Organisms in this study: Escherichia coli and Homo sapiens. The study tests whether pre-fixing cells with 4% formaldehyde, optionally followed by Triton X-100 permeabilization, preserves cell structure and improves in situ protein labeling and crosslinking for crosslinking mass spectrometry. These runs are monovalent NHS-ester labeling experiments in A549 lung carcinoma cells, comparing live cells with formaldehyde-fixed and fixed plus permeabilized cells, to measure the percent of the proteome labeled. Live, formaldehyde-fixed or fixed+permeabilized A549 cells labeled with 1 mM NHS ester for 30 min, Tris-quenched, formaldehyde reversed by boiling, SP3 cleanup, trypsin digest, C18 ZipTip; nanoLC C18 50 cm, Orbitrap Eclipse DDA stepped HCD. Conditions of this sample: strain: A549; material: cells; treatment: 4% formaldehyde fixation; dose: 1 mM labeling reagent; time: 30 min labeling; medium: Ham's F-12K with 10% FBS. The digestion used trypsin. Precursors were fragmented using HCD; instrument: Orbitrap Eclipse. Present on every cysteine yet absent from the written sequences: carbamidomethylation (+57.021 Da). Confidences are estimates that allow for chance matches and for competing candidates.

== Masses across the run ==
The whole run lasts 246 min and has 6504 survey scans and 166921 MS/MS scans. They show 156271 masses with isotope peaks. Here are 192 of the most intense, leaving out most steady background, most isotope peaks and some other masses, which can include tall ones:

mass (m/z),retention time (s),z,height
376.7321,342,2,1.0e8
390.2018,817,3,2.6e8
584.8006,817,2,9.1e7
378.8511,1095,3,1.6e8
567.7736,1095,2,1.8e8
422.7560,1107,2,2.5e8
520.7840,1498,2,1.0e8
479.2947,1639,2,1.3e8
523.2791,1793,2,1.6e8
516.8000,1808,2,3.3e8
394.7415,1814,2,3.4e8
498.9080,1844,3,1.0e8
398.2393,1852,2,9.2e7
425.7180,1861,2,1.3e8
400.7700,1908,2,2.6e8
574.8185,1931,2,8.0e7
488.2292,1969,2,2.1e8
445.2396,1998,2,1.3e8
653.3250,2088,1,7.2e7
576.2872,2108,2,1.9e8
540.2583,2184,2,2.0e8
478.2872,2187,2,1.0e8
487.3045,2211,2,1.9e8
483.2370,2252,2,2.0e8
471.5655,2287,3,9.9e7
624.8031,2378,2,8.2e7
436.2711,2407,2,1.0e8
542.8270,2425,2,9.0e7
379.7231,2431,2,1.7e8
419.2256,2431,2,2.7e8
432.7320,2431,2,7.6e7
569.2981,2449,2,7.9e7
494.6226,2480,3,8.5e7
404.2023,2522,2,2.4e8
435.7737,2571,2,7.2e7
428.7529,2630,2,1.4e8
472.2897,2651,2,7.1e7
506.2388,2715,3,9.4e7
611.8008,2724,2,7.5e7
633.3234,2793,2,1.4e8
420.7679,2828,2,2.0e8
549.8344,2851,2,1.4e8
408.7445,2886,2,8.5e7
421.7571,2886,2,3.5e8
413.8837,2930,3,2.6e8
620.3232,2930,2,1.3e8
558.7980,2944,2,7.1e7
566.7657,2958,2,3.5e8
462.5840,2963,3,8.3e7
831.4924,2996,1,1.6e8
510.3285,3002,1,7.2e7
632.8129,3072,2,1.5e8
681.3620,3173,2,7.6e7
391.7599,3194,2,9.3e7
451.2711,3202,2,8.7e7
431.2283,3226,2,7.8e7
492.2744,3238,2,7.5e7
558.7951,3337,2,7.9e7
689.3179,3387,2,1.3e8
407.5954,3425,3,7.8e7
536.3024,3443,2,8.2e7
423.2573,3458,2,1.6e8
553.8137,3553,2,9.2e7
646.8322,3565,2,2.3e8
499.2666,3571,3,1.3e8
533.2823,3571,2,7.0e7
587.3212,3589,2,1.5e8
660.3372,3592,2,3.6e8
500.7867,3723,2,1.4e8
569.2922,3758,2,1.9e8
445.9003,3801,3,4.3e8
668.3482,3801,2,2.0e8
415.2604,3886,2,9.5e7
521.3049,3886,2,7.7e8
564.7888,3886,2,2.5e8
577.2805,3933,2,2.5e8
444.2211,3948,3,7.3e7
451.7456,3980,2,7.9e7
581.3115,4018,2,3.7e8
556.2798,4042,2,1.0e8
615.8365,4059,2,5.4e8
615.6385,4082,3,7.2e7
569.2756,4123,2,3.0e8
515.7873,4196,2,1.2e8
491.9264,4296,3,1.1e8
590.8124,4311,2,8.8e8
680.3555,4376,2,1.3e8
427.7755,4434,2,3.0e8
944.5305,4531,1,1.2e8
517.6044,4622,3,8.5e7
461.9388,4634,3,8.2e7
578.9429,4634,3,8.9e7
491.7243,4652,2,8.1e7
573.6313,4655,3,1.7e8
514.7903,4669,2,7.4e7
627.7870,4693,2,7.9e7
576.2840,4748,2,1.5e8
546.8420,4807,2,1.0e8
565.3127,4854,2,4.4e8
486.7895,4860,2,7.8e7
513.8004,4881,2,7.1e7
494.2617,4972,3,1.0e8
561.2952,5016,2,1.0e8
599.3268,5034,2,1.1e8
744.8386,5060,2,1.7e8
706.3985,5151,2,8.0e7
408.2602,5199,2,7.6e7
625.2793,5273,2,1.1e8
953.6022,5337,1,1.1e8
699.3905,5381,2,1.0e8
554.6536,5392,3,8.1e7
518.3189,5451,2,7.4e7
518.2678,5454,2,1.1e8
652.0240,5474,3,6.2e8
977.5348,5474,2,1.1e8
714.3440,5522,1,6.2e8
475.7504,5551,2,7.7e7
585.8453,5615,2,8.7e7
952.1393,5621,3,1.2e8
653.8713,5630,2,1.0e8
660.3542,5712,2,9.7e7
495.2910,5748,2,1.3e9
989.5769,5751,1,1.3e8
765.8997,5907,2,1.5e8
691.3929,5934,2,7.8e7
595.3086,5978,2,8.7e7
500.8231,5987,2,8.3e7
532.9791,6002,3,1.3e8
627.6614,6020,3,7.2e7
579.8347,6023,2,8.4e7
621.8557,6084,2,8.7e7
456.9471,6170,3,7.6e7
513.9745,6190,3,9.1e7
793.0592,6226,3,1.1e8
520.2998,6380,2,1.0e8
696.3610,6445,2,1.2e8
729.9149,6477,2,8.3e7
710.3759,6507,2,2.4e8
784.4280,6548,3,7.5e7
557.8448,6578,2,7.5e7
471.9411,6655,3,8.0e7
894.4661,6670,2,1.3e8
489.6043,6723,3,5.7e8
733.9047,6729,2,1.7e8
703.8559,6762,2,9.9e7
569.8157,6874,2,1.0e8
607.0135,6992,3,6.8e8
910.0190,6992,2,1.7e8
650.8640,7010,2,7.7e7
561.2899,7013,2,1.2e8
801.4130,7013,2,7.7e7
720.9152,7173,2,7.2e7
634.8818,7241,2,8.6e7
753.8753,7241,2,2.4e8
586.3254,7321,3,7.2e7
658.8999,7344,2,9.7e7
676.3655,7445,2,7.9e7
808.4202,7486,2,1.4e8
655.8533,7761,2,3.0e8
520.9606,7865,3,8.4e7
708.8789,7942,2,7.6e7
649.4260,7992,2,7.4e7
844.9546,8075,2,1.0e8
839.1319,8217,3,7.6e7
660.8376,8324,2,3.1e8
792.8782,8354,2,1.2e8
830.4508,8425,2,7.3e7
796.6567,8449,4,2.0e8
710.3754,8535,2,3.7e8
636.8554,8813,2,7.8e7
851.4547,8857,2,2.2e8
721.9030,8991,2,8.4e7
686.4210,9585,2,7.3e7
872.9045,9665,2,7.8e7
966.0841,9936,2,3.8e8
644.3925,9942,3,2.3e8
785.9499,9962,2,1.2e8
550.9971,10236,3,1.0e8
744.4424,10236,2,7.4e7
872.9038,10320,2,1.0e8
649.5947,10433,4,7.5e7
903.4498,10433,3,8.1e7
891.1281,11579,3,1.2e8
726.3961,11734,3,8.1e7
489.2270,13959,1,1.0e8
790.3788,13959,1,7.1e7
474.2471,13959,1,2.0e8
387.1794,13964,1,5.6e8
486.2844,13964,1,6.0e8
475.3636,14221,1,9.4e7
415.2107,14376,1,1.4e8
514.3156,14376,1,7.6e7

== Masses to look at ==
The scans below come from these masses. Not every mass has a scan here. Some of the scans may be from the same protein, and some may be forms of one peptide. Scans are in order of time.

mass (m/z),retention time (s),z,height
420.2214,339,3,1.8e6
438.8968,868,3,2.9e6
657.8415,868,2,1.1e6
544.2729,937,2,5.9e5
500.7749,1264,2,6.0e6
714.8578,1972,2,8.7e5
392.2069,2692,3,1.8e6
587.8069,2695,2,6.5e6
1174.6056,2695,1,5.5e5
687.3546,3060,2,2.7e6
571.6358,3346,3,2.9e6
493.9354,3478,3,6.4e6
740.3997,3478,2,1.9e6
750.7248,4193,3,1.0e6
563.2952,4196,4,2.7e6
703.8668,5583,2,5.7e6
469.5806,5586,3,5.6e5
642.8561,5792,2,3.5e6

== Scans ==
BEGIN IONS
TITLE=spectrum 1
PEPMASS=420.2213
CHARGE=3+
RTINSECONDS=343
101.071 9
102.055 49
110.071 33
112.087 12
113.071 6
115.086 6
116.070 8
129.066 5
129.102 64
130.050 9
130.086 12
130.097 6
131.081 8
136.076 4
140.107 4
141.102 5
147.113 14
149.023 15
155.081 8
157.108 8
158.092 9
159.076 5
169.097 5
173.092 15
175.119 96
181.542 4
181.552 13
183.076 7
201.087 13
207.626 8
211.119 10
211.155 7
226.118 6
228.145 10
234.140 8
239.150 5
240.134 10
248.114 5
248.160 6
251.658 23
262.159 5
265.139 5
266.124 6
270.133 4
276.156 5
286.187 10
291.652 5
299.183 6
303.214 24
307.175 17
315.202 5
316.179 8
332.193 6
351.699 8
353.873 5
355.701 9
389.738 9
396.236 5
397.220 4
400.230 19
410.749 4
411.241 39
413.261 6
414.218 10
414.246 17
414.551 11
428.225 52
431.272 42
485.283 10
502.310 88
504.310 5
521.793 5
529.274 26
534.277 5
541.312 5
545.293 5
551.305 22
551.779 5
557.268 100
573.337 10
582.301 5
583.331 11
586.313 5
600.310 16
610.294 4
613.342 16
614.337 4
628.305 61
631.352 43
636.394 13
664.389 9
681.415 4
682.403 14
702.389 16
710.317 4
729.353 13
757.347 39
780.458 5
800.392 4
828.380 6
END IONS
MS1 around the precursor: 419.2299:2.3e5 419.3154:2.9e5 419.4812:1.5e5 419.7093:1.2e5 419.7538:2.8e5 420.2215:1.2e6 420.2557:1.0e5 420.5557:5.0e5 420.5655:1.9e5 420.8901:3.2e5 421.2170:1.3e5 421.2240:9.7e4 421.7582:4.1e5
What it could be: {"ARAEEAEAQKR": "99%"}
Source protein: Plectin (PLEC, Q15149)
Fragment ions:
m/z 101.071: imm Q
m/z 102.055: imm E
m/z 112.087: imm R-NH3
m/z 157.108: y1-H2O+
m/z 158.092: y1-NH3+
m/z 173.092: int(AE-CO)
m/z 175.119: y1+
m/z 183.076: int(AE-H2O)
m/z 201.087: int(AE)
m/z 207.626: y3-NH3++
m/z 211.119: b2-NH3+
m/z 228.145: b2+
m/z 251.658: y4++
m/z 270.133: b5-H2O++
m/z 286.187: y2-NH3+
m/z 299.183: b3+
m/z 303.214: y2+
m/z 307.175: y5-H2O++
m/z 316.179: y5++
m/z 351.699: y6++
m/z 400.230: a4+
m/z 413.261: y3-H2O+
m/z 414.218: precursor-H2O+++
m/z 414.246: y3-NH3+
m/z 414.551: precursor-H2O+++ 13C
m/z 428.225: b4+
m/z 431.272: y3+
m/z 485.283: y4-NH3+
m/z 502.310: y4+
m/z 529.274: a5+
m/z 557.268: b5+
m/z 600.310: a6+
m/z 610.294: b6-H2O+
m/z 613.342: y5-H2O+
m/z 628.305: b6+
m/z 631.352: y5+
m/z 702.389: y6+
m/z 729.353: a7+
m/z 757.347: b7+
m/z 800.392: a8+
m/z 828.380: b8+

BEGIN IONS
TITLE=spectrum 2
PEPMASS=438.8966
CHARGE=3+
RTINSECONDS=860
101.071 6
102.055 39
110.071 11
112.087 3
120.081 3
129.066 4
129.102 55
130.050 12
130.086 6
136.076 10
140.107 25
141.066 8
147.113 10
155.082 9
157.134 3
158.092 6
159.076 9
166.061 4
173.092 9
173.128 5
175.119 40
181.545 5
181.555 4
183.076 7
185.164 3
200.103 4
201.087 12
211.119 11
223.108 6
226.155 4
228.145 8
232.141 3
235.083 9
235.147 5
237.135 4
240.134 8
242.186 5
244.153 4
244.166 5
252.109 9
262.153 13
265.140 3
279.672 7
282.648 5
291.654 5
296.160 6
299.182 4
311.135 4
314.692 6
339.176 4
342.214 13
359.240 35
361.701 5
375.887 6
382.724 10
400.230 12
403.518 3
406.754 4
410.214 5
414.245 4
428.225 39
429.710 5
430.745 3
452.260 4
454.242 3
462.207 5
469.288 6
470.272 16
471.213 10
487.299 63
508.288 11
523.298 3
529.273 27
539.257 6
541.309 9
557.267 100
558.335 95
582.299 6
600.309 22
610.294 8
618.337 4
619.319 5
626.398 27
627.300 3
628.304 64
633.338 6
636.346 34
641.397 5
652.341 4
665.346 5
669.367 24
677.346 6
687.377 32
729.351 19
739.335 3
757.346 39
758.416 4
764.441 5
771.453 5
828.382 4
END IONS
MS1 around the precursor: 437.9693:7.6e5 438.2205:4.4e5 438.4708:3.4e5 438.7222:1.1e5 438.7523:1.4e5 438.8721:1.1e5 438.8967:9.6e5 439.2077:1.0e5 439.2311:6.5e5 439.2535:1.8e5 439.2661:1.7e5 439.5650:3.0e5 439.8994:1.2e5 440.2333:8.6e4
Compared with scan 1, this peptide measures about 56.03 Da heavier. The peaks in common include scan 1's b2+, b3+, b4+, b5+, b6+, b7+, b8+ and y1+. Shifted by that mass, divided by the ion's charge: scan 1's y2+ to 359.240, y3+ to 487.299, y4+ to 558.335, y4++ to 279.672, y5+ to 687.377.
What it could be: {"ARAEEAEAQK(+56.03)R": "90%"}
Source protein: Plectin (PLEC, Q15149)
Fragment ions:
m/z 101.071: imm Q
m/z 102.055: imm E
m/z 112.087: imm R-NH3
m/z 158.092: y1-NH3+
m/z 173.092: int(AE-CO)
m/z 175.119: y1+
m/z 183.076: int(AE-H2O)
m/z 200.103: int(AQ)
m/z 201.087: int(AE)
m/z 211.119: b2-NH3+
m/z 228.145: b2+
m/z 244.153: y3++
m/z 279.672: y4++
m/z 299.182: b3+
m/z 342.214: y2-NH3+
m/z 359.240: y2+
m/z 400.230: a4+
m/z 410.214: b4-H2O+
m/z 428.225: b4+
m/z 469.288: y3-H2O+
m/z 470.272: y3-NH3+
m/z 487.299: y3+
m/z 529.273: a5+
m/z 539.257: b5-H2O+
m/z 541.309: y4-NH3+
m/z 557.267: b5+
m/z 558.335: y4+
m/z 600.309: a6+
m/z 610.294: b6-H2O+
m/z 628.304: b6+
m/z 669.367: y5-H2O+
m/z 687.377: y5+
m/z 729.351: a7+
m/z 739.335: b7-H2O+
m/z 757.346: b7+
m/z 758.416: y6+
m/z 828.382: b8+

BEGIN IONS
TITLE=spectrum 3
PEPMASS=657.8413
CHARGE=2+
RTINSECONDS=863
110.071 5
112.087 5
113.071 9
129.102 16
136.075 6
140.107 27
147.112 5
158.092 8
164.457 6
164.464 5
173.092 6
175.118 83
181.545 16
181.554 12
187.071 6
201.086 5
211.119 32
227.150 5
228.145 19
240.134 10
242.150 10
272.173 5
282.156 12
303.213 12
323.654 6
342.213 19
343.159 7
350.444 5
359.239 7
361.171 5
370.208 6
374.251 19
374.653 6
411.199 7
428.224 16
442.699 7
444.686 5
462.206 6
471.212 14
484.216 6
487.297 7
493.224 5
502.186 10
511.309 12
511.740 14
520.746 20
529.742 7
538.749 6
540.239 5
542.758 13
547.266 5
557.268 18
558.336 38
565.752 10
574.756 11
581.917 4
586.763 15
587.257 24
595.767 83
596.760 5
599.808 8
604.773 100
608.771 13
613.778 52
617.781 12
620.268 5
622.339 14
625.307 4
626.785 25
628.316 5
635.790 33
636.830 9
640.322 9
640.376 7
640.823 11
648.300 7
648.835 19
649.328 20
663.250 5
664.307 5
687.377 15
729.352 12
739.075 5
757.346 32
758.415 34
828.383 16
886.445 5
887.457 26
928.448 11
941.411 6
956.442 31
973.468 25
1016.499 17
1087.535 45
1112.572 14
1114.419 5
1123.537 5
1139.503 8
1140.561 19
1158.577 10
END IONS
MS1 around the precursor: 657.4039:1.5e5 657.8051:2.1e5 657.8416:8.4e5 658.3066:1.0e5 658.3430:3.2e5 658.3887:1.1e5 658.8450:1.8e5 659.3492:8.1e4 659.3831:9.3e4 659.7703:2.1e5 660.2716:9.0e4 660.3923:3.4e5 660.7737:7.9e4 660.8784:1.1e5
Same neutral mass as scan 2, in a different charge state and at about the same time. The peaks in common include scan 2's b7+, b8+, y1+, y2+, y3+, y4+, y5+ and y6+.
What it could be: {"ARAEEAEAQK(+56.03)R": "90%"}
Source protein: Plectin (PLEC, Q15149)
Fragment ions:
m/z 112.087: imm R-NH3
m/z 158.092: y1-NH3+
m/z 175.118: y1+
m/z 211.119: b2-NH3+
m/z 228.145: b2+
m/z 282.156: b3-NH3+
m/z 342.213: y2-NH3+
m/z 359.239: y2+
m/z 411.199: b4-NH3+
m/z 428.224: b4+
m/z 487.297: y3+
m/z 540.239: b5-NH3+
m/z 557.268: b5+
m/z 558.336: y4+
m/z 648.835: precursor-H2O++
m/z 649.328: precursor-NH3++
m/z 687.377: y5+
m/z 729.352: a7+
m/z 757.346: b7+
m/z 758.415: y6+
m/z 828.383: b8+
m/z 887.457: y7+
m/z 928.448: a9+
m/z 956.442: b9+
m/z 1016.499: y8+
m/z 1087.535: y9+
m/z 1112.572: a10+
m/z 1123.537: b10-NH3+
m/z 1140.561: b10+

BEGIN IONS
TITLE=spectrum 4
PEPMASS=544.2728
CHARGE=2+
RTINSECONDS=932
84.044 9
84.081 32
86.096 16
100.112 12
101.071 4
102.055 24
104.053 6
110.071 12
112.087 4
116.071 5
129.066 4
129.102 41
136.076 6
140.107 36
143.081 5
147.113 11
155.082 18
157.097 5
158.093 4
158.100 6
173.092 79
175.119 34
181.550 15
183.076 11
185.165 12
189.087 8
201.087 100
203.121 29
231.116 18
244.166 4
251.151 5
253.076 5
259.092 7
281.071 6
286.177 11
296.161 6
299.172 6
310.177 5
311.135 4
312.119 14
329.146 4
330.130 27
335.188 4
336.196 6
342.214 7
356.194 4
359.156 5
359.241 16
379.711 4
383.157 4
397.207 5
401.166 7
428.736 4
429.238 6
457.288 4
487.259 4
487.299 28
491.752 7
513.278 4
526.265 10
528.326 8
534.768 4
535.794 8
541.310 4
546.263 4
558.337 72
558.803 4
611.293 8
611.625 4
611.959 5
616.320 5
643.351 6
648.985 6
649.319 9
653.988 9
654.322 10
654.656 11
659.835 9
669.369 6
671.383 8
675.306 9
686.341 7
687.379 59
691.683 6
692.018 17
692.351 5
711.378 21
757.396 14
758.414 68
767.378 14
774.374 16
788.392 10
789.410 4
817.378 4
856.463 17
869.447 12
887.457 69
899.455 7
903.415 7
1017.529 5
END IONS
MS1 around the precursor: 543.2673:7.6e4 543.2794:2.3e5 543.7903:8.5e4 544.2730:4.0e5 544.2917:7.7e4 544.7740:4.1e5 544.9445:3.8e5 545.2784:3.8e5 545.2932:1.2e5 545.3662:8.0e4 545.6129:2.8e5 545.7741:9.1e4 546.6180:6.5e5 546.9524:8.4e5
Compared with scan 2, this peptide measures about 227.14 Da lighter. The peaks in common include that scan's y1+, y2+, y3+, y4+, y5+ and y6+. Shifted by that mass: that scan's b4+ to 201.087 (b2+ here), b5+ to 330.130 (b3+ here), b6+ to 401.166 (b4+ here).
What it could be: {"AEEAEAQK(+56.03)R": "90%"}
Source protein: Plectin (PLEC, Q15149)
Fragment ions:
m/z 84.044: imm E-H2O
m/z 101.071: imm Q
m/z 102.055: imm E
m/z 112.087: imm R-NH3
m/z 158.093: y1-NH3+
m/z 173.092: a2+
m/z 175.119: y1+
m/z 183.076: b2-H2O+
m/z 201.087: b2+
m/z 259.092: int(EE)
m/z 311.135: int(EAQ-H2O)
m/z 312.119: b3-H2O+
m/z 329.146: int(EAQ)
m/z 330.130: b3+
m/z 335.188: y5-H2O++
m/z 342.214: y2-NH3+
m/z 359.241: y2+
m/z 379.711: y6++
m/z 383.157: b4-H2O+
m/z 401.166: b4+
m/z 487.299: y3+
m/z 541.310: y4-NH3+
m/z 558.337: y4+
m/z 669.369: y5-H2O+
m/z 687.379: y5+
m/z 758.414: y6+
m/z 869.447: y7-H2O+
m/z 887.457: y7+

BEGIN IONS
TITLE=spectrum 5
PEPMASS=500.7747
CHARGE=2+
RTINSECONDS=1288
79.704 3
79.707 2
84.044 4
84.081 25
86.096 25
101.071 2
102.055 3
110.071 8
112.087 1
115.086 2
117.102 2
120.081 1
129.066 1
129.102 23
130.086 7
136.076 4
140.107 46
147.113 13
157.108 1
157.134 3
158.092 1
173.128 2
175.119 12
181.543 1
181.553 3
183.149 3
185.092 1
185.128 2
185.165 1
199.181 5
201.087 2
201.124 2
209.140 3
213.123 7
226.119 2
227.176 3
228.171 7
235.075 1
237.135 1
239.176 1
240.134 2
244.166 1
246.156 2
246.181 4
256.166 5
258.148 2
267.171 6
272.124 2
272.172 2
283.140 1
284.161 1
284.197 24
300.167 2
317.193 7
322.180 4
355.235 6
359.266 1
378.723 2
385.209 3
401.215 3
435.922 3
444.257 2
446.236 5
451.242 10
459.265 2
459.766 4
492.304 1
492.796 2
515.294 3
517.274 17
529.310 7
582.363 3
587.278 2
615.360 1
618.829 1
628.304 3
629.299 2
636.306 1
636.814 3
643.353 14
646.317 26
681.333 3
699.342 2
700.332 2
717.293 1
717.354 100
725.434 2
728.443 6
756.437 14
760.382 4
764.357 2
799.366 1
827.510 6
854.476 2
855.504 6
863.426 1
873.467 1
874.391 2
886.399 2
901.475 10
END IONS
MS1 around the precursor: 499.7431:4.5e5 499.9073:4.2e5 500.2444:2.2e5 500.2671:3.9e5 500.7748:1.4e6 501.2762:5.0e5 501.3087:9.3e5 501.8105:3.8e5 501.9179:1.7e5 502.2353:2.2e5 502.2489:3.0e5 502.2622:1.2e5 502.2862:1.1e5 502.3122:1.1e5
What it could be: {"VK(+56.03)AEAEAAR": "90%"}
Source protein: Plectin (PLEC, Q15149)
Fragment ions:
m/z 84.044: imm E-H2O
m/z 102.055: imm E
m/z 112.087: imm R-NH3
m/z 157.108: y1-H2O+
m/z 158.092: y1-NH3+
m/z 175.119: y1+
m/z 246.156: y2+
m/z 267.171: b2-NH3+
m/z 272.124: int(AEA)
m/z 284.197: b2+
m/z 300.167: y3-NH3+
m/z 317.193: y3+
m/z 355.235: b3+
m/z 385.209: int(K(+56.03)AE)
m/z 446.236: y4+
m/z 451.242: y8++
m/z 517.274: y5+
m/z 628.304: y6-H2O+
m/z 646.317: y6+
m/z 699.342: y7-H2O+
m/z 700.332: y7-NH3+
m/z 717.354: y7+
m/z 901.475: y8+

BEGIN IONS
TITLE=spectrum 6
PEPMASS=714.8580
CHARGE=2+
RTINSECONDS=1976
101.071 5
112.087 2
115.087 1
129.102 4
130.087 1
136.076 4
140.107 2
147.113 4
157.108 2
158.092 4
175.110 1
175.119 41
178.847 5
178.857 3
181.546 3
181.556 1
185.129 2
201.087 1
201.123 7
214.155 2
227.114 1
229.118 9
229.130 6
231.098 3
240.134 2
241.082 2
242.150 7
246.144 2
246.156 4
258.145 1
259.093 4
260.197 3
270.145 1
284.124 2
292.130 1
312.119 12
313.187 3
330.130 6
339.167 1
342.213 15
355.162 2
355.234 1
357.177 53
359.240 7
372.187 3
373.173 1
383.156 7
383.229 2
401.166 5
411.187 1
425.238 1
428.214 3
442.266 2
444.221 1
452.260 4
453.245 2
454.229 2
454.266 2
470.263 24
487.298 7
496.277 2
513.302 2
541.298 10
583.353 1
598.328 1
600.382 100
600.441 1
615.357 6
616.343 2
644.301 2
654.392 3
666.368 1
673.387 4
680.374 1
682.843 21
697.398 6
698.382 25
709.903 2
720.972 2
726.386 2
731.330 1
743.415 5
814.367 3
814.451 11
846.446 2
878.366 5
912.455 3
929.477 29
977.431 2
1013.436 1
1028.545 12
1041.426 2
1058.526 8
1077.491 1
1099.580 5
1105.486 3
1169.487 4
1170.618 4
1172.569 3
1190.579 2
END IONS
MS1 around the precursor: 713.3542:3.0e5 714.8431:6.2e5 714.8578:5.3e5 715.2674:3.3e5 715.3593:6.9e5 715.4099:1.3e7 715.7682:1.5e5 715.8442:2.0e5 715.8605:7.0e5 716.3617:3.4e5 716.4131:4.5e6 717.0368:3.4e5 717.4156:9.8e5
What it could be: {"EEAAVDAQQQK(+56.03)R": "90%"}
Source protein: Plectin (PLEC, Q15149)
Fragment ions:
m/z 101.071: imm Q
m/z 112.087: imm R-NH3
m/z 157.108: y1-H2O+
m/z 158.092: y1-NH3+
m/z 175.119: y1+
m/z 231.098: a2+
m/z 241.082: b2-H2O+
m/z 242.150: int(AAV)
m/z 259.093: b2+
m/z 312.119: b3-H2O+
m/z 330.130: b3+
m/z 342.213: y2-NH3+
m/z 357.177: int(AAVD)
m/z 359.240: y2+
m/z 373.173: a4+
m/z 383.156: b4-H2O+
m/z 401.166: b4+
m/z 487.298: y3+
m/z 598.328: y4-NH3+
m/z 615.357: y4+
m/z 726.386: y5-NH3+
m/z 743.415: y5+
m/z 814.451: y6+
m/z 912.455: y7-NH3+
m/z 929.477: y7+
m/z 1028.545: y8+
m/z 1099.580: y9+
m/z 1170.618: y10+

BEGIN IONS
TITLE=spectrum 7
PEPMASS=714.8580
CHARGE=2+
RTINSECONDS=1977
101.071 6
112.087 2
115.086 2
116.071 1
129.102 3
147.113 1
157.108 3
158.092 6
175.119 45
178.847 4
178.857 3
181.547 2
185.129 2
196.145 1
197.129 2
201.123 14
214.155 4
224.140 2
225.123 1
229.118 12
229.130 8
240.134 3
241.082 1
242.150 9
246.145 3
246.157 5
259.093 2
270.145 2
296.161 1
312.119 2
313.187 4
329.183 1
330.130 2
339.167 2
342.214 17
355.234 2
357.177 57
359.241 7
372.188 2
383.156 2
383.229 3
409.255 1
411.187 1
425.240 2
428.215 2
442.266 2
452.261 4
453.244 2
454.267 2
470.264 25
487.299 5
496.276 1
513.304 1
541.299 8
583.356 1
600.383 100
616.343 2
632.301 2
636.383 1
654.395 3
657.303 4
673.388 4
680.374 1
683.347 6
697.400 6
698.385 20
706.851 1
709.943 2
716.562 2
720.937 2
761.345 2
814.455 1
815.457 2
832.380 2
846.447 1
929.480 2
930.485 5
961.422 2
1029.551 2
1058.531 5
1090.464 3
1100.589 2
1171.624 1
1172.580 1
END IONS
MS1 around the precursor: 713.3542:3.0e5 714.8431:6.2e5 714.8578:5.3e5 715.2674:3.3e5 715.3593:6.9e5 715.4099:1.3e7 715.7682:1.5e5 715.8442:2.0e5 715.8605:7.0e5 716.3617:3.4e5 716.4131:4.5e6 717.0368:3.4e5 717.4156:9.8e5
Same precursor as scan 6 and at about the same time. Recurring here: scan 6's b2+, b3+, y1+, y2+, y3+, y6+ and y7+.
What it could be: {"EEAAVDAQQQK(+56.03)R": "90%"}
Source protein: Plectin (PLEC, Q15149)
Fragment ions:
m/z 101.071: imm Q
m/z 112.087: imm R-NH3
m/z 157.108: y1-H2O+
m/z 158.092: y1-NH3+
m/z 175.119: y1+
m/z 241.082: b2-H2O+
m/z 242.150: int(AAV)
m/z 259.093: b2+
m/z 312.119: b3-H2O+
m/z 330.130: b3+
m/z 342.214: y2-NH3+
m/z 357.177: int(AAVD)
m/z 359.241: y2+
m/z 383.156: b4-H2O+
m/z 487.299: y3+
m/z 814.455: y6+
m/z 929.480: y7+

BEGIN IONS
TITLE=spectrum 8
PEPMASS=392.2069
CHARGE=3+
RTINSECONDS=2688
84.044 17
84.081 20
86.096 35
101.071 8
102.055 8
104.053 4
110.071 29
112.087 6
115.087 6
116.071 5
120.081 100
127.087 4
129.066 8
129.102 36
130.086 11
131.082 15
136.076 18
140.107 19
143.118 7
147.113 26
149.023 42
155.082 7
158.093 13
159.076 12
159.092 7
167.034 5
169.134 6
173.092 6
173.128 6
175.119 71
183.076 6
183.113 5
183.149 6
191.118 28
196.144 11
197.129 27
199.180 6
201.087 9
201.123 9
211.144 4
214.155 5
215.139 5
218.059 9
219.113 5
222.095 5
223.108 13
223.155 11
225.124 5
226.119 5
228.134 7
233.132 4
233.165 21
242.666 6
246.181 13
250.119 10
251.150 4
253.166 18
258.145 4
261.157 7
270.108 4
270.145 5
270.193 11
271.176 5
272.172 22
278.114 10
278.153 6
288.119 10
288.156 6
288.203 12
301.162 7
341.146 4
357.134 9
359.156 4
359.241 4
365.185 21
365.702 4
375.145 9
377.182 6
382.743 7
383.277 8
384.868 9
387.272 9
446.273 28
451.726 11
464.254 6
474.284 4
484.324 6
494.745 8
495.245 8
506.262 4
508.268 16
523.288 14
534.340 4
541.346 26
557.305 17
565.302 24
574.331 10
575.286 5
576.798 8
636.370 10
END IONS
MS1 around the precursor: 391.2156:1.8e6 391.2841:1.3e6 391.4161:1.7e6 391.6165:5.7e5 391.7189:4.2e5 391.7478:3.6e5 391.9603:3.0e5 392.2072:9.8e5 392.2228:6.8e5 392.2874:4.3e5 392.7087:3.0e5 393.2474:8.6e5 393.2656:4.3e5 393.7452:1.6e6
What it could be: {"SAEAELQSK(+56.03)R": "90%"}
Source protein: Plectin (PLEC, Q15149)
Fragment ions:
m/z 84.044: imm E-H2O
m/z 86.096: imm L/I
m/z 101.071: imm Q
m/z 102.055: imm E
m/z 112.087: imm R-NH3
m/z 131.082: a2+
m/z 158.093: y1-NH3+
m/z 159.076: b2+
m/z 175.119: y1+
m/z 270.108: b3-H2O+
m/z 288.119: b3+
m/z 341.146: b4-H2O+
m/z 359.156: b4+
m/z 359.241: y2+
m/z 446.273: y3+
m/z 557.305: y4-NH3+
m/z 574.331: y4+

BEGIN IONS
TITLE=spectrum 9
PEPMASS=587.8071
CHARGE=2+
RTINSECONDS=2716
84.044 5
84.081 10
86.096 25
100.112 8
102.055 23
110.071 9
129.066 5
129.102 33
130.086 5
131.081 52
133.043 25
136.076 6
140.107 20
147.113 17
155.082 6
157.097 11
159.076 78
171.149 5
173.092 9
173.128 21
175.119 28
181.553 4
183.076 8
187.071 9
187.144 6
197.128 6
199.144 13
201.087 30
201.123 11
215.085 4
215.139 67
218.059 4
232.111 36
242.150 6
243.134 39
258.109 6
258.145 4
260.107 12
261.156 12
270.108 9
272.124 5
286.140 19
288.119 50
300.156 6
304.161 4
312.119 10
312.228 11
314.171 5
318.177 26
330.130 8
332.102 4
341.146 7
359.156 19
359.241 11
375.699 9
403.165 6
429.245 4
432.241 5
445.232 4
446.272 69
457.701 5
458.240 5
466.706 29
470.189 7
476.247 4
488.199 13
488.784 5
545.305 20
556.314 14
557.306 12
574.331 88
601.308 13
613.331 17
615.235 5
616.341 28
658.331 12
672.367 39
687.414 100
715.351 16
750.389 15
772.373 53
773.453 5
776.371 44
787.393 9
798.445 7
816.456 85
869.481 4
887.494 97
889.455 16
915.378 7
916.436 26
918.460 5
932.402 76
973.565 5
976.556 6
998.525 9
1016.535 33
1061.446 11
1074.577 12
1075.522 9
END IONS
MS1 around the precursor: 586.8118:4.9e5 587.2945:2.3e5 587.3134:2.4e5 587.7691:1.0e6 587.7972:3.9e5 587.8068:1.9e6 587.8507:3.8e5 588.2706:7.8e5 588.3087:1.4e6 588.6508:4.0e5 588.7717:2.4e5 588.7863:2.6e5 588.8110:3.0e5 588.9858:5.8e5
The same neutral mass as scan 8, at another charge and at about the same time. The peaks in common include scan 8's b2+, b3+, b4+, y1+, y2+, y3+ and y4+.
What it could be: {"SAEAELQSK(+56.03)R": "90%"}
Source protein: Plectin (PLEC, Q15149)
Fragment ions:
m/z 84.044: imm E-H2O
m/z 86.096: imm L/I
m/z 102.055: imm E
m/z 131.081: a2+
m/z 159.076: b2+
m/z 173.092: int(AE-CO)
m/z 175.119: y1+
m/z 183.076: int(AE-H2O)
m/z 201.087: int(AE)
m/z 215.139: int(EL-CO)
m/z 242.150: int(LQ)
m/z 243.134: int(EL)
m/z 270.108: b3-H2O+
m/z 272.124: int(AEA)
m/z 288.119: b3+
m/z 312.119: int(EAE-H2O)
m/z 314.171: int(AEL)
m/z 330.130: int(EAE)
m/z 341.146: b4-H2O+
m/z 359.156: b4+
m/z 359.241: y2+
m/z 429.245: y3-NH3+
m/z 446.272: y3+
m/z 470.189: b5-H2O+
m/z 488.199: b5+
m/z 556.314: y4-H2O+
m/z 557.306: y4-NH3+
m/z 574.331: y4+
m/z 687.414: y5+
m/z 798.445: y6-H2O+
m/z 816.456: y6+
m/z 869.481: y7-H2O+
m/z 887.494: y7+
m/z 998.525: y8-H2O+
m/z 1016.535: y8+

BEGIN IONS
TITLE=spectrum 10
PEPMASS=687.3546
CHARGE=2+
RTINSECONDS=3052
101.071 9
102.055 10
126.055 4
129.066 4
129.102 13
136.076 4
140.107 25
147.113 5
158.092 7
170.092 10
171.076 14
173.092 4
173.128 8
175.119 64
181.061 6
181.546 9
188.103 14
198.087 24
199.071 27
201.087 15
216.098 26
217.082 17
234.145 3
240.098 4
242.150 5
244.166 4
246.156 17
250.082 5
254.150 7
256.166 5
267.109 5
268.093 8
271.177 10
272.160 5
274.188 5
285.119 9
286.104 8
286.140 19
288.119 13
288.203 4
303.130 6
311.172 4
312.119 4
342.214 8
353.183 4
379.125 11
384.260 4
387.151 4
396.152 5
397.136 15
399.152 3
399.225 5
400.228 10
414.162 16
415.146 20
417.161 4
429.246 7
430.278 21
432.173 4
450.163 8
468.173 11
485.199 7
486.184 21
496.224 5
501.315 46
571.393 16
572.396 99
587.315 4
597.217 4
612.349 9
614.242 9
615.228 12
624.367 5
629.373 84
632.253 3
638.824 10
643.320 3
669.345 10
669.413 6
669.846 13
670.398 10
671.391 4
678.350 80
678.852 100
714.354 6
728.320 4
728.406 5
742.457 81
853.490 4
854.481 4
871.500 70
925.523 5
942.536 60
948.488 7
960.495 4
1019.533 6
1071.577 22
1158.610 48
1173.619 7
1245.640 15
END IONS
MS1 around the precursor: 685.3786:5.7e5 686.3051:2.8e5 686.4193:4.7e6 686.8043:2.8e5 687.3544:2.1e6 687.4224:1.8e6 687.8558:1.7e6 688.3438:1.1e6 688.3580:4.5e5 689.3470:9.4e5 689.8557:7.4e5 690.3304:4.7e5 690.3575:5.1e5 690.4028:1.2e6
What it could be: {"QSSEAEIQAK(+56.03)AR": "90%"}
Source protein: Plectin (PLEC, Q15149)
Fragment ions:
m/z 101.071: a1+
m/z 102.055: imm E
m/z 158.092: y1-NH3+
m/z 173.092: int(EA-CO)
m/z 175.119: y1+
m/z 188.103: a2+
m/z 198.087: b2-H2O+
m/z 199.071: b2-NH3+
m/z 201.087: int(EA)
m/z 216.098: b2+
m/z 217.082: int(SE)
m/z 242.150: int(IQ)
m/z 246.156: y2+
m/z 256.166: int(AK(+56.03))
m/z 285.119: b3-H2O+
m/z 286.104: b3-NH3+
m/z 288.119: int(SEA)
m/z 303.130: b3+
m/z 414.162: b4-H2O+
m/z 415.146: b4-NH3+
m/z 417.161: int(SEAE)
m/z 430.278: y3+
m/z 432.173: b4+
m/z 485.199: b5-H2O+
m/z 486.184: b5-NH3+
m/z 501.315: y4+
m/z 612.349: y5-NH3+
m/z 614.242: b6-H2O+
m/z 615.228: b6-NH3+
m/z 629.373: y5+
m/z 632.253: b6+
m/z 678.350: precursor-H2O++
m/z 678.852: precursor-H2O++ 13C
m/z 742.457: y6+
m/z 853.490: y7-H2O+
m/z 854.481: y7-NH3+
m/z 871.500: y7+
m/z 942.536: y8+
m/z 1071.577: y9+
m/z 1158.610: y10+
m/z 1245.640: y11+

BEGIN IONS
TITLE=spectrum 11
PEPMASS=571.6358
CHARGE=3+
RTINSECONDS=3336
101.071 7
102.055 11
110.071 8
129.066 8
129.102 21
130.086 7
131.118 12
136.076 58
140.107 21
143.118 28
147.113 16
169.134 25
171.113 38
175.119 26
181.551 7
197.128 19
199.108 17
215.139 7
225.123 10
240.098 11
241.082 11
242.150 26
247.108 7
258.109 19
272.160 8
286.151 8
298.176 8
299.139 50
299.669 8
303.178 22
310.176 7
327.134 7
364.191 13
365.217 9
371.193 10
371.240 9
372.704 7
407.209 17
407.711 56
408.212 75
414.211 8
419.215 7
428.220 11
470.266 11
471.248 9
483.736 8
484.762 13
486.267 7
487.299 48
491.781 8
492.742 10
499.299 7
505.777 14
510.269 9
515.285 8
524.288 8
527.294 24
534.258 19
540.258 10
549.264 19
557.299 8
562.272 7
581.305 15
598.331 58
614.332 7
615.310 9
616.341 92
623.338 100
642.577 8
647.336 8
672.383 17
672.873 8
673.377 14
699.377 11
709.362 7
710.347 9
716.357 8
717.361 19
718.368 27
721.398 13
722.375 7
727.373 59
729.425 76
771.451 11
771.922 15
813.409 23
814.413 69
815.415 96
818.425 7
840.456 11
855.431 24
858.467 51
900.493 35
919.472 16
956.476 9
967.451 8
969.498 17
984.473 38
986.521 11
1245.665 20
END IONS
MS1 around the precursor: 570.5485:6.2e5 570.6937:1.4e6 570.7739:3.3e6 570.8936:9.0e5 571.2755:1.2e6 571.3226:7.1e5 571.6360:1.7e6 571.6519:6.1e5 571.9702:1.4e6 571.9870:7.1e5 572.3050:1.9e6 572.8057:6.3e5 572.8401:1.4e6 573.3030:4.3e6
What it could be: {"QRELAEQELEK(+56.03)QR": "85%"}
Source protein: Plectin (PLEC, Q15149)
Fragment ions:
m/z 101.071: a1+
m/z 102.055: imm E
m/z 175.119: y1+
m/z 286.151: y2-NH3+
m/z 299.669: b5++
m/z 303.178: y2+
m/z 364.191: b6++
m/z 365.217: y5++
m/z 371.193: int(QEL)
m/z 414.211: b3+
m/z 419.215: b7-H2O++
m/z 428.220: b7++
m/z 483.736: b8-H2O++
m/z 484.762: y7-H2O++
m/z 487.299: y3+
m/z 492.742: b8++
m/z 499.299: a4+
m/z 510.269: b4-NH3+
m/z 527.294: b4+
m/z 581.305: b5-NH3+
m/z 598.331: b5+
m/z 616.341: y4+
m/z 699.377: a6+
m/z 709.362: b6-H2O+
m/z 710.347: b6-NH3+
m/z 727.373: b6+
m/z 729.425: y5+
m/z 840.456: y6-H2O+
m/z 855.431: b7+
m/z 858.467: y6+
m/z 956.476: a8+
m/z 967.451: b8-NH3+
m/z 969.498: y7-NH3+
m/z 984.473: b8+
m/z 986.521: y7+

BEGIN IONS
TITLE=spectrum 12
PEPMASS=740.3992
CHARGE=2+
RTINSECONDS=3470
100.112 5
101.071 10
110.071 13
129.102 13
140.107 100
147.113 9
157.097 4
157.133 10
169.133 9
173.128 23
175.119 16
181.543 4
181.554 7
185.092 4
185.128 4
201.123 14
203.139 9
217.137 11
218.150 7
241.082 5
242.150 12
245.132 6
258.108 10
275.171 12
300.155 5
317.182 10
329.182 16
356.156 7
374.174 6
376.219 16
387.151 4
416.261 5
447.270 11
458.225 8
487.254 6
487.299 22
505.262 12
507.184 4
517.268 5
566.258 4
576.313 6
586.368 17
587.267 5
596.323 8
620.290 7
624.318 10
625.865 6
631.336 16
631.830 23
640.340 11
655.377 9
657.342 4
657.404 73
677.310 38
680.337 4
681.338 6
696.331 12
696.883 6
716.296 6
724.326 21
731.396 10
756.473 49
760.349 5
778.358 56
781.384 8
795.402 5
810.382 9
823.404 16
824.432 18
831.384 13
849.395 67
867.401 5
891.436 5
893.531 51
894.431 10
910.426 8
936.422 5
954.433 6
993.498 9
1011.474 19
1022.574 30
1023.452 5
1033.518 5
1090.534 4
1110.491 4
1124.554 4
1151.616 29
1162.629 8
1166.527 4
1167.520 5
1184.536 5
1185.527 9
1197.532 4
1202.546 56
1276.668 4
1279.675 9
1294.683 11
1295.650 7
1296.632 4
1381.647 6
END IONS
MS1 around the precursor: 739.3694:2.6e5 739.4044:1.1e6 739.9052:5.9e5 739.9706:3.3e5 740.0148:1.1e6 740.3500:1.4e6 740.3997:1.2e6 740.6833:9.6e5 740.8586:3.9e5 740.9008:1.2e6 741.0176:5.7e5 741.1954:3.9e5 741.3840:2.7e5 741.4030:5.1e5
What it could be: {"SLQEEHVAVAQLR": "99%"}
Source protein: Plectin (PLEC, Q15149)
Fragment ions:
m/z 101.071: imm Q
m/z 110.071: imm H
m/z 173.128: a2+
m/z 175.119: y1+
m/z 201.123: b2+
m/z 242.150: int(AVA)
m/z 329.182: b3+
m/z 387.151: int(QEE)
m/z 416.261: y3+
m/z 447.270: y8++
m/z 458.225: b4+
m/z 487.299: y4+
m/z 576.313: y10++
m/z 586.368: y5+
m/z 587.267: b5+
m/z 631.336: y11-H2O++
m/z 631.830: y11-NH3++
m/z 640.340: y11++
m/z 657.404: y6+
m/z 696.331: a6+
m/z 696.883: y12++
m/z 724.326: b6+
m/z 731.396: precursor-H2O++
m/z 756.473: y7+
m/z 893.531: y8+
m/z 894.431: b8+
m/z 993.498: b9+
m/z 1022.574: y9+
m/z 1151.616: y10+
m/z 1279.675: y11+

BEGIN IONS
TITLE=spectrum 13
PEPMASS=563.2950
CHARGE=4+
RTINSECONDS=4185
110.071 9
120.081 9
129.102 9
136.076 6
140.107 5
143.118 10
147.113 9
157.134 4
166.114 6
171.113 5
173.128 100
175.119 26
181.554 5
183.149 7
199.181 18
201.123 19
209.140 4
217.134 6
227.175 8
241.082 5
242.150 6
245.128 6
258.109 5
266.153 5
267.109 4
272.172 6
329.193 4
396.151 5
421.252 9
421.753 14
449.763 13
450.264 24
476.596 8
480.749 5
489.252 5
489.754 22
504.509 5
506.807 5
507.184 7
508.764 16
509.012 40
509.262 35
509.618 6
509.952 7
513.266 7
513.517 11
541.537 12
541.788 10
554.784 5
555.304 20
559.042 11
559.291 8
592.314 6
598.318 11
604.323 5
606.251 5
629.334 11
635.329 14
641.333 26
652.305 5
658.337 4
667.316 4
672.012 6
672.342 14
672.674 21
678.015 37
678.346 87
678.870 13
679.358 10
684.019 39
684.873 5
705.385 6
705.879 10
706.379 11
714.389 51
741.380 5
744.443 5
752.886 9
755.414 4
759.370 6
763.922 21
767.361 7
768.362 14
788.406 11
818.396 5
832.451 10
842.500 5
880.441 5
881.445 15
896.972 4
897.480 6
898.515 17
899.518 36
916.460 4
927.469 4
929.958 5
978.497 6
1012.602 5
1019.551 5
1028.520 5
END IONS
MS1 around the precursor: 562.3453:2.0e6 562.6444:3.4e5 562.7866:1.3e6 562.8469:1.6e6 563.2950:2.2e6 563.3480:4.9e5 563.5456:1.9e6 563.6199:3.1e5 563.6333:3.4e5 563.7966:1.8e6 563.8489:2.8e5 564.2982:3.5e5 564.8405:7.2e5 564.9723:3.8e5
Against scan 12, this peptide measures about 770.37 Da heavier. Shared peaks include that scan's b2+ and y1+. Moved by the same mass, divided by the ion's charge: that scan's y8++ to 832.451 (y14++ here).
What it could be: {"SLQEEHVAVAQLREEAERR": "99%"}
Source protein: Plectin (PLEC, Q15149)
Fragment ions:
m/z 110.071: imm H
m/z 166.114: y2++
m/z 173.128: a2+
m/z 175.119: y1+
m/z 201.123: b2+
m/z 242.150: int(AVA)
m/z 266.153: y4++
m/z 396.151: int(EEH)
m/z 476.596: y12+++
m/z 509.618: y13+++
m/z 509.952: y13+++ 13C
m/z 513.266: y17++++
m/z 513.517: y17++++ 13C
m/z 541.537: y18++++
m/z 541.788: y18++++ 13C
m/z 555.304: y14+++
m/z 559.042: precursor-NH3++++
m/z 559.291: precursor-NH3++++ 13C
m/z 598.318: y15+++
m/z 629.334: y10++
m/z 641.333: y16+++
m/z 678.870: y11++
m/z 684.019: y17+++
m/z 705.385: y12-H2O++
m/z 705.879: y12-NH3++
m/z 706.379: y12-NH3++ 13C
m/z 714.389: y12++
m/z 755.414: y13-NH3++
m/z 763.922: y13++
m/z 832.451: y14++
m/z 896.972: y15++
m/z 897.480: y15++ 13C
m/z 927.469: y7-H2O+

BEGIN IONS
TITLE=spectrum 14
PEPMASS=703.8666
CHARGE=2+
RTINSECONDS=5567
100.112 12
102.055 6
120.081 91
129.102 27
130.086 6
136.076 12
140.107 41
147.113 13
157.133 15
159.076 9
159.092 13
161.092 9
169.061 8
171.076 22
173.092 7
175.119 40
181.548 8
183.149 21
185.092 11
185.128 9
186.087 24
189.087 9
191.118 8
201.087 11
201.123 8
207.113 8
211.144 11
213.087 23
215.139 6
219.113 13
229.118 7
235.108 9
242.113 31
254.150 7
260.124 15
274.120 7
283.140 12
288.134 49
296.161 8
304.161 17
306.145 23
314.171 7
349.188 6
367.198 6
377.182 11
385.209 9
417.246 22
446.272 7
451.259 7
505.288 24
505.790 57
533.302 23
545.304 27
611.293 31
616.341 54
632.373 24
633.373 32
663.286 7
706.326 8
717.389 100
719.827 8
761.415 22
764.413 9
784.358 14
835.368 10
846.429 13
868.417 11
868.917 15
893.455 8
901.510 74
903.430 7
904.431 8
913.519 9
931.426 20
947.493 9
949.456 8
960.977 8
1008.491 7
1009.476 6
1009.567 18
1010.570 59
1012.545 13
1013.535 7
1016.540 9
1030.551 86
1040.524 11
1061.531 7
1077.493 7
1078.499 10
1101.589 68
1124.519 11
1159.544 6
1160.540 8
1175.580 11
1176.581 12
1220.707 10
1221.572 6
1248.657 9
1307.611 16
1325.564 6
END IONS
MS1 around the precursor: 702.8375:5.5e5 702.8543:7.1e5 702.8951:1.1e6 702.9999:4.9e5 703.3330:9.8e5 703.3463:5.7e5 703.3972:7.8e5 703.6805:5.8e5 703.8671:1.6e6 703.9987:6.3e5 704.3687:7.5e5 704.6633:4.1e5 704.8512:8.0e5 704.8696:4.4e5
What it could be: {"ASFAEK(+56.03)TAQLER": "90%"}
Source protein: Plectin (PLEC, Q15149)
Fragment ions:
m/z 102.055: imm E
m/z 120.081: imm F
m/z 159.076: b2+
m/z 175.119: y1+
m/z 288.134: b3-H2O+
m/z 304.161: y2+
m/z 306.145: b3+
m/z 349.188: a4+
m/z 367.198: int(AEK(+56.03)-H2O)
m/z 377.182: b4+
m/z 385.209: int(AEK(+56.03))
m/z 417.246: y3+
m/z 451.259: y7++
m/z 545.304: y4+
m/z 616.341: y5+
m/z 717.389: y6+
m/z 901.510: y7+
m/z 1012.545: y8-H2O+
m/z 1013.535: y8-NH3+
m/z 1030.551: y8+
m/z 1101.589: y9+
m/z 1248.657: y10+

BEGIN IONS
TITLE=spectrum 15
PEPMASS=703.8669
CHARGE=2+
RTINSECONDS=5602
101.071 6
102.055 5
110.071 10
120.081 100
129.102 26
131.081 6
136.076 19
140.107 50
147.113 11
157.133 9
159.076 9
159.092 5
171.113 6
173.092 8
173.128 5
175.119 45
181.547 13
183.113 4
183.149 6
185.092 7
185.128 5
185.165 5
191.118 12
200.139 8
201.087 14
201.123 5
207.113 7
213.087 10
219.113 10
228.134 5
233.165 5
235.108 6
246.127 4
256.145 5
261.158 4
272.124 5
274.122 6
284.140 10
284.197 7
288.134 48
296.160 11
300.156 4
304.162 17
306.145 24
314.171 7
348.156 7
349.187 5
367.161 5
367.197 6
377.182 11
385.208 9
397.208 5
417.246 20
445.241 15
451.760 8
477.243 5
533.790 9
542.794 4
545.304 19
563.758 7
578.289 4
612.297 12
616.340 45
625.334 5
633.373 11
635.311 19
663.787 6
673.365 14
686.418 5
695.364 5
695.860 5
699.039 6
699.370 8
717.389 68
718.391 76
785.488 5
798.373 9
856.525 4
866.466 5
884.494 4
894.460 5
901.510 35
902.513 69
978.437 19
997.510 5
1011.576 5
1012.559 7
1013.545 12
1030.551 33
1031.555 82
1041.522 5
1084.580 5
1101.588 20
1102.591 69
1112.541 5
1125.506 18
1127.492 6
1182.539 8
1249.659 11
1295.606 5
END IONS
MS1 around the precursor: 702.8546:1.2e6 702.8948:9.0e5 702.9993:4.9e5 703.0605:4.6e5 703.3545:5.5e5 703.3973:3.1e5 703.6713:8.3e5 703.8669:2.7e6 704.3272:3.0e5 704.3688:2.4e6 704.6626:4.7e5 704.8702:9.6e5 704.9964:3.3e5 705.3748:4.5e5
Same precursor as scan 14. Recurring here: that scan's y2+, y3+, y4+, y5+, y6+, y7+, y8+ and y9+.
What it could be: {"ASFAEK(+56.03)TAQLER": "90%"}
Source protein: Plectin (PLEC, Q15149)
Fragment ions:
m/z 101.071: imm Q
m/z 102.055: imm E
m/z 120.081: imm F
m/z 131.081: a2+
m/z 159.076: b2+
m/z 175.119: y1+
m/z 288.134: b3-H2O+
m/z 304.162: y2+
m/z 306.145: b3+
m/z 348.156: int(FAE)
m/z 349.187: a4+
m/z 367.197: int(AEK(+56.03)-H2O)
m/z 377.182: b4+
m/z 385.208: int(AEK(+56.03))
m/z 417.246: y3+
m/z 545.304: y4+
m/z 616.340: y5+
m/z 717.389: y6+
m/z 901.510: y7+
m/z 1030.551: y8+
m/z 1101.588: y9+

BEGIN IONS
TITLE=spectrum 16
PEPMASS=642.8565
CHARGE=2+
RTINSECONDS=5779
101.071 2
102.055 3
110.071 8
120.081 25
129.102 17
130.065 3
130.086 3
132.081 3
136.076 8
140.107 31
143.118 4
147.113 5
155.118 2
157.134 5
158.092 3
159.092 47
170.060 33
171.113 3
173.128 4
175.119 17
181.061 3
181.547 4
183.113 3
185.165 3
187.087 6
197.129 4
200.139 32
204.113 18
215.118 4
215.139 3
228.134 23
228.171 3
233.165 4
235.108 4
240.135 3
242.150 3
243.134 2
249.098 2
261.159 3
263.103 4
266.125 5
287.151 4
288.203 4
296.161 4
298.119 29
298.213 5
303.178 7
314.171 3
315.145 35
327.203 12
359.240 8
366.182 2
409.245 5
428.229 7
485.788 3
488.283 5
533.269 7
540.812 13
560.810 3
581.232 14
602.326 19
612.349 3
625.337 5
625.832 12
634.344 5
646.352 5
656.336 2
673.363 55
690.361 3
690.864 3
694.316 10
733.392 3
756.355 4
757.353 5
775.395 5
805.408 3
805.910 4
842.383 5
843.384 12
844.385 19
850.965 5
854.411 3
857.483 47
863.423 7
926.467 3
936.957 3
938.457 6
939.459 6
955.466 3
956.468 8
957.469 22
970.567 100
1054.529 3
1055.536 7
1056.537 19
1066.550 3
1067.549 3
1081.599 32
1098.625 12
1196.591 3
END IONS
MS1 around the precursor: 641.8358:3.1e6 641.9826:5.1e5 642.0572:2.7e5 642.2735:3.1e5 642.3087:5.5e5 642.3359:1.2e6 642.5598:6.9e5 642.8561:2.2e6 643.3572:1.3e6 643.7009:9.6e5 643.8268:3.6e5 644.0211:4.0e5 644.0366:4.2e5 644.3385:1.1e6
What it could be: {"WQLK(+56.03)ANEALR": "90%"}
Source protein: Plectin (PLEC, Q15149)
Fragment ions:
m/z 101.071: imm Q
m/z 102.055: imm E
m/z 158.092: y1-NH3+
m/z 159.092: imm W
m/z 175.119: y1+
m/z 242.150: int(QL)
m/z 287.151: a2+
m/z 288.203: y2+
m/z 296.161: int(EAL-H2O)
m/z 298.119: b2-NH3+
m/z 298.213: int(LK(+56.03))
m/z 314.171: int(EAL)
m/z 315.145: b2+
m/z 359.240: y3+
m/z 428.229: b3+
m/z 485.788: y8++
m/z 488.283: y4+
m/z 540.812: y9-H2O++
m/z 602.326: y5+
m/z 612.349: b4+
m/z 634.344: precursor-NH3++
m/z 656.336: y6-NH3+
m/z 673.363: y6+
m/z 857.483: y7+
m/z 926.467: b7+
m/z 970.567: y8+
m/z 1081.599: y9-NH3+
m/z 1098.625: y9+

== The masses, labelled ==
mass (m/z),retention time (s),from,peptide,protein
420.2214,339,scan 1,ARAEEAEAQKR,PLEC
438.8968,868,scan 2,ARAEEAEAQK(+56.03)R,PLEC
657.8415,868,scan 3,ARAEEAEAQK(+56.03)R,PLEC
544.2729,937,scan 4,AEEAEAQK(+56.03)R,PLEC
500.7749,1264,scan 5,VK(+56.03)AEAEAAR,PLEC
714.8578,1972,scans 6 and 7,EEAAVDAQQQK(+56.03)R,PLEC
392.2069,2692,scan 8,SAEAELQSK(+56.03)R,PLEC
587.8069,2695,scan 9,SAEAELQSK(+56.03)R,PLEC
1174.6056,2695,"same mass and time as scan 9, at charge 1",SAEAELQSK(+56.03)R,PLEC
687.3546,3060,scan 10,QSSEAEIQAK(+56.03)AR,PLEC
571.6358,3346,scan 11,QRELAEQELEK(+56.03)QR,PLEC
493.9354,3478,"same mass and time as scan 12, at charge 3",SLQEEHVAVAQLR,PLEC
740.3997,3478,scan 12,SLQEEHVAVAQLR,PLEC
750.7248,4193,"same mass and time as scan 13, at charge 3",SLQEEHVAVAQLREEAERR,PLEC
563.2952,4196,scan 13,SLQEEHVAVAQLREEAERR,PLEC
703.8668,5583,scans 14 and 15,ASFAEK(+56.03)TAQLER,PLEC
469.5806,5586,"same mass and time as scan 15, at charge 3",ASFAEK(+56.03)TAQLER,PLEC
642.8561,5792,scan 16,WQLK(+56.03)ANEALR,PLEC

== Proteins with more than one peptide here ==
- Scans 1, 2, 3, 4, 5, 6, 7, 8, 9, 10, 11, 12, 13, 14, 15 and 16: 11 peptides of Plectin (PLEC, Q15149). These scans cover residues 1542-1553, 1564-1575, 1617-1627, 1658-1666, 1710-1750, 1771-1780 and 1823-1835 of its 4684 residues.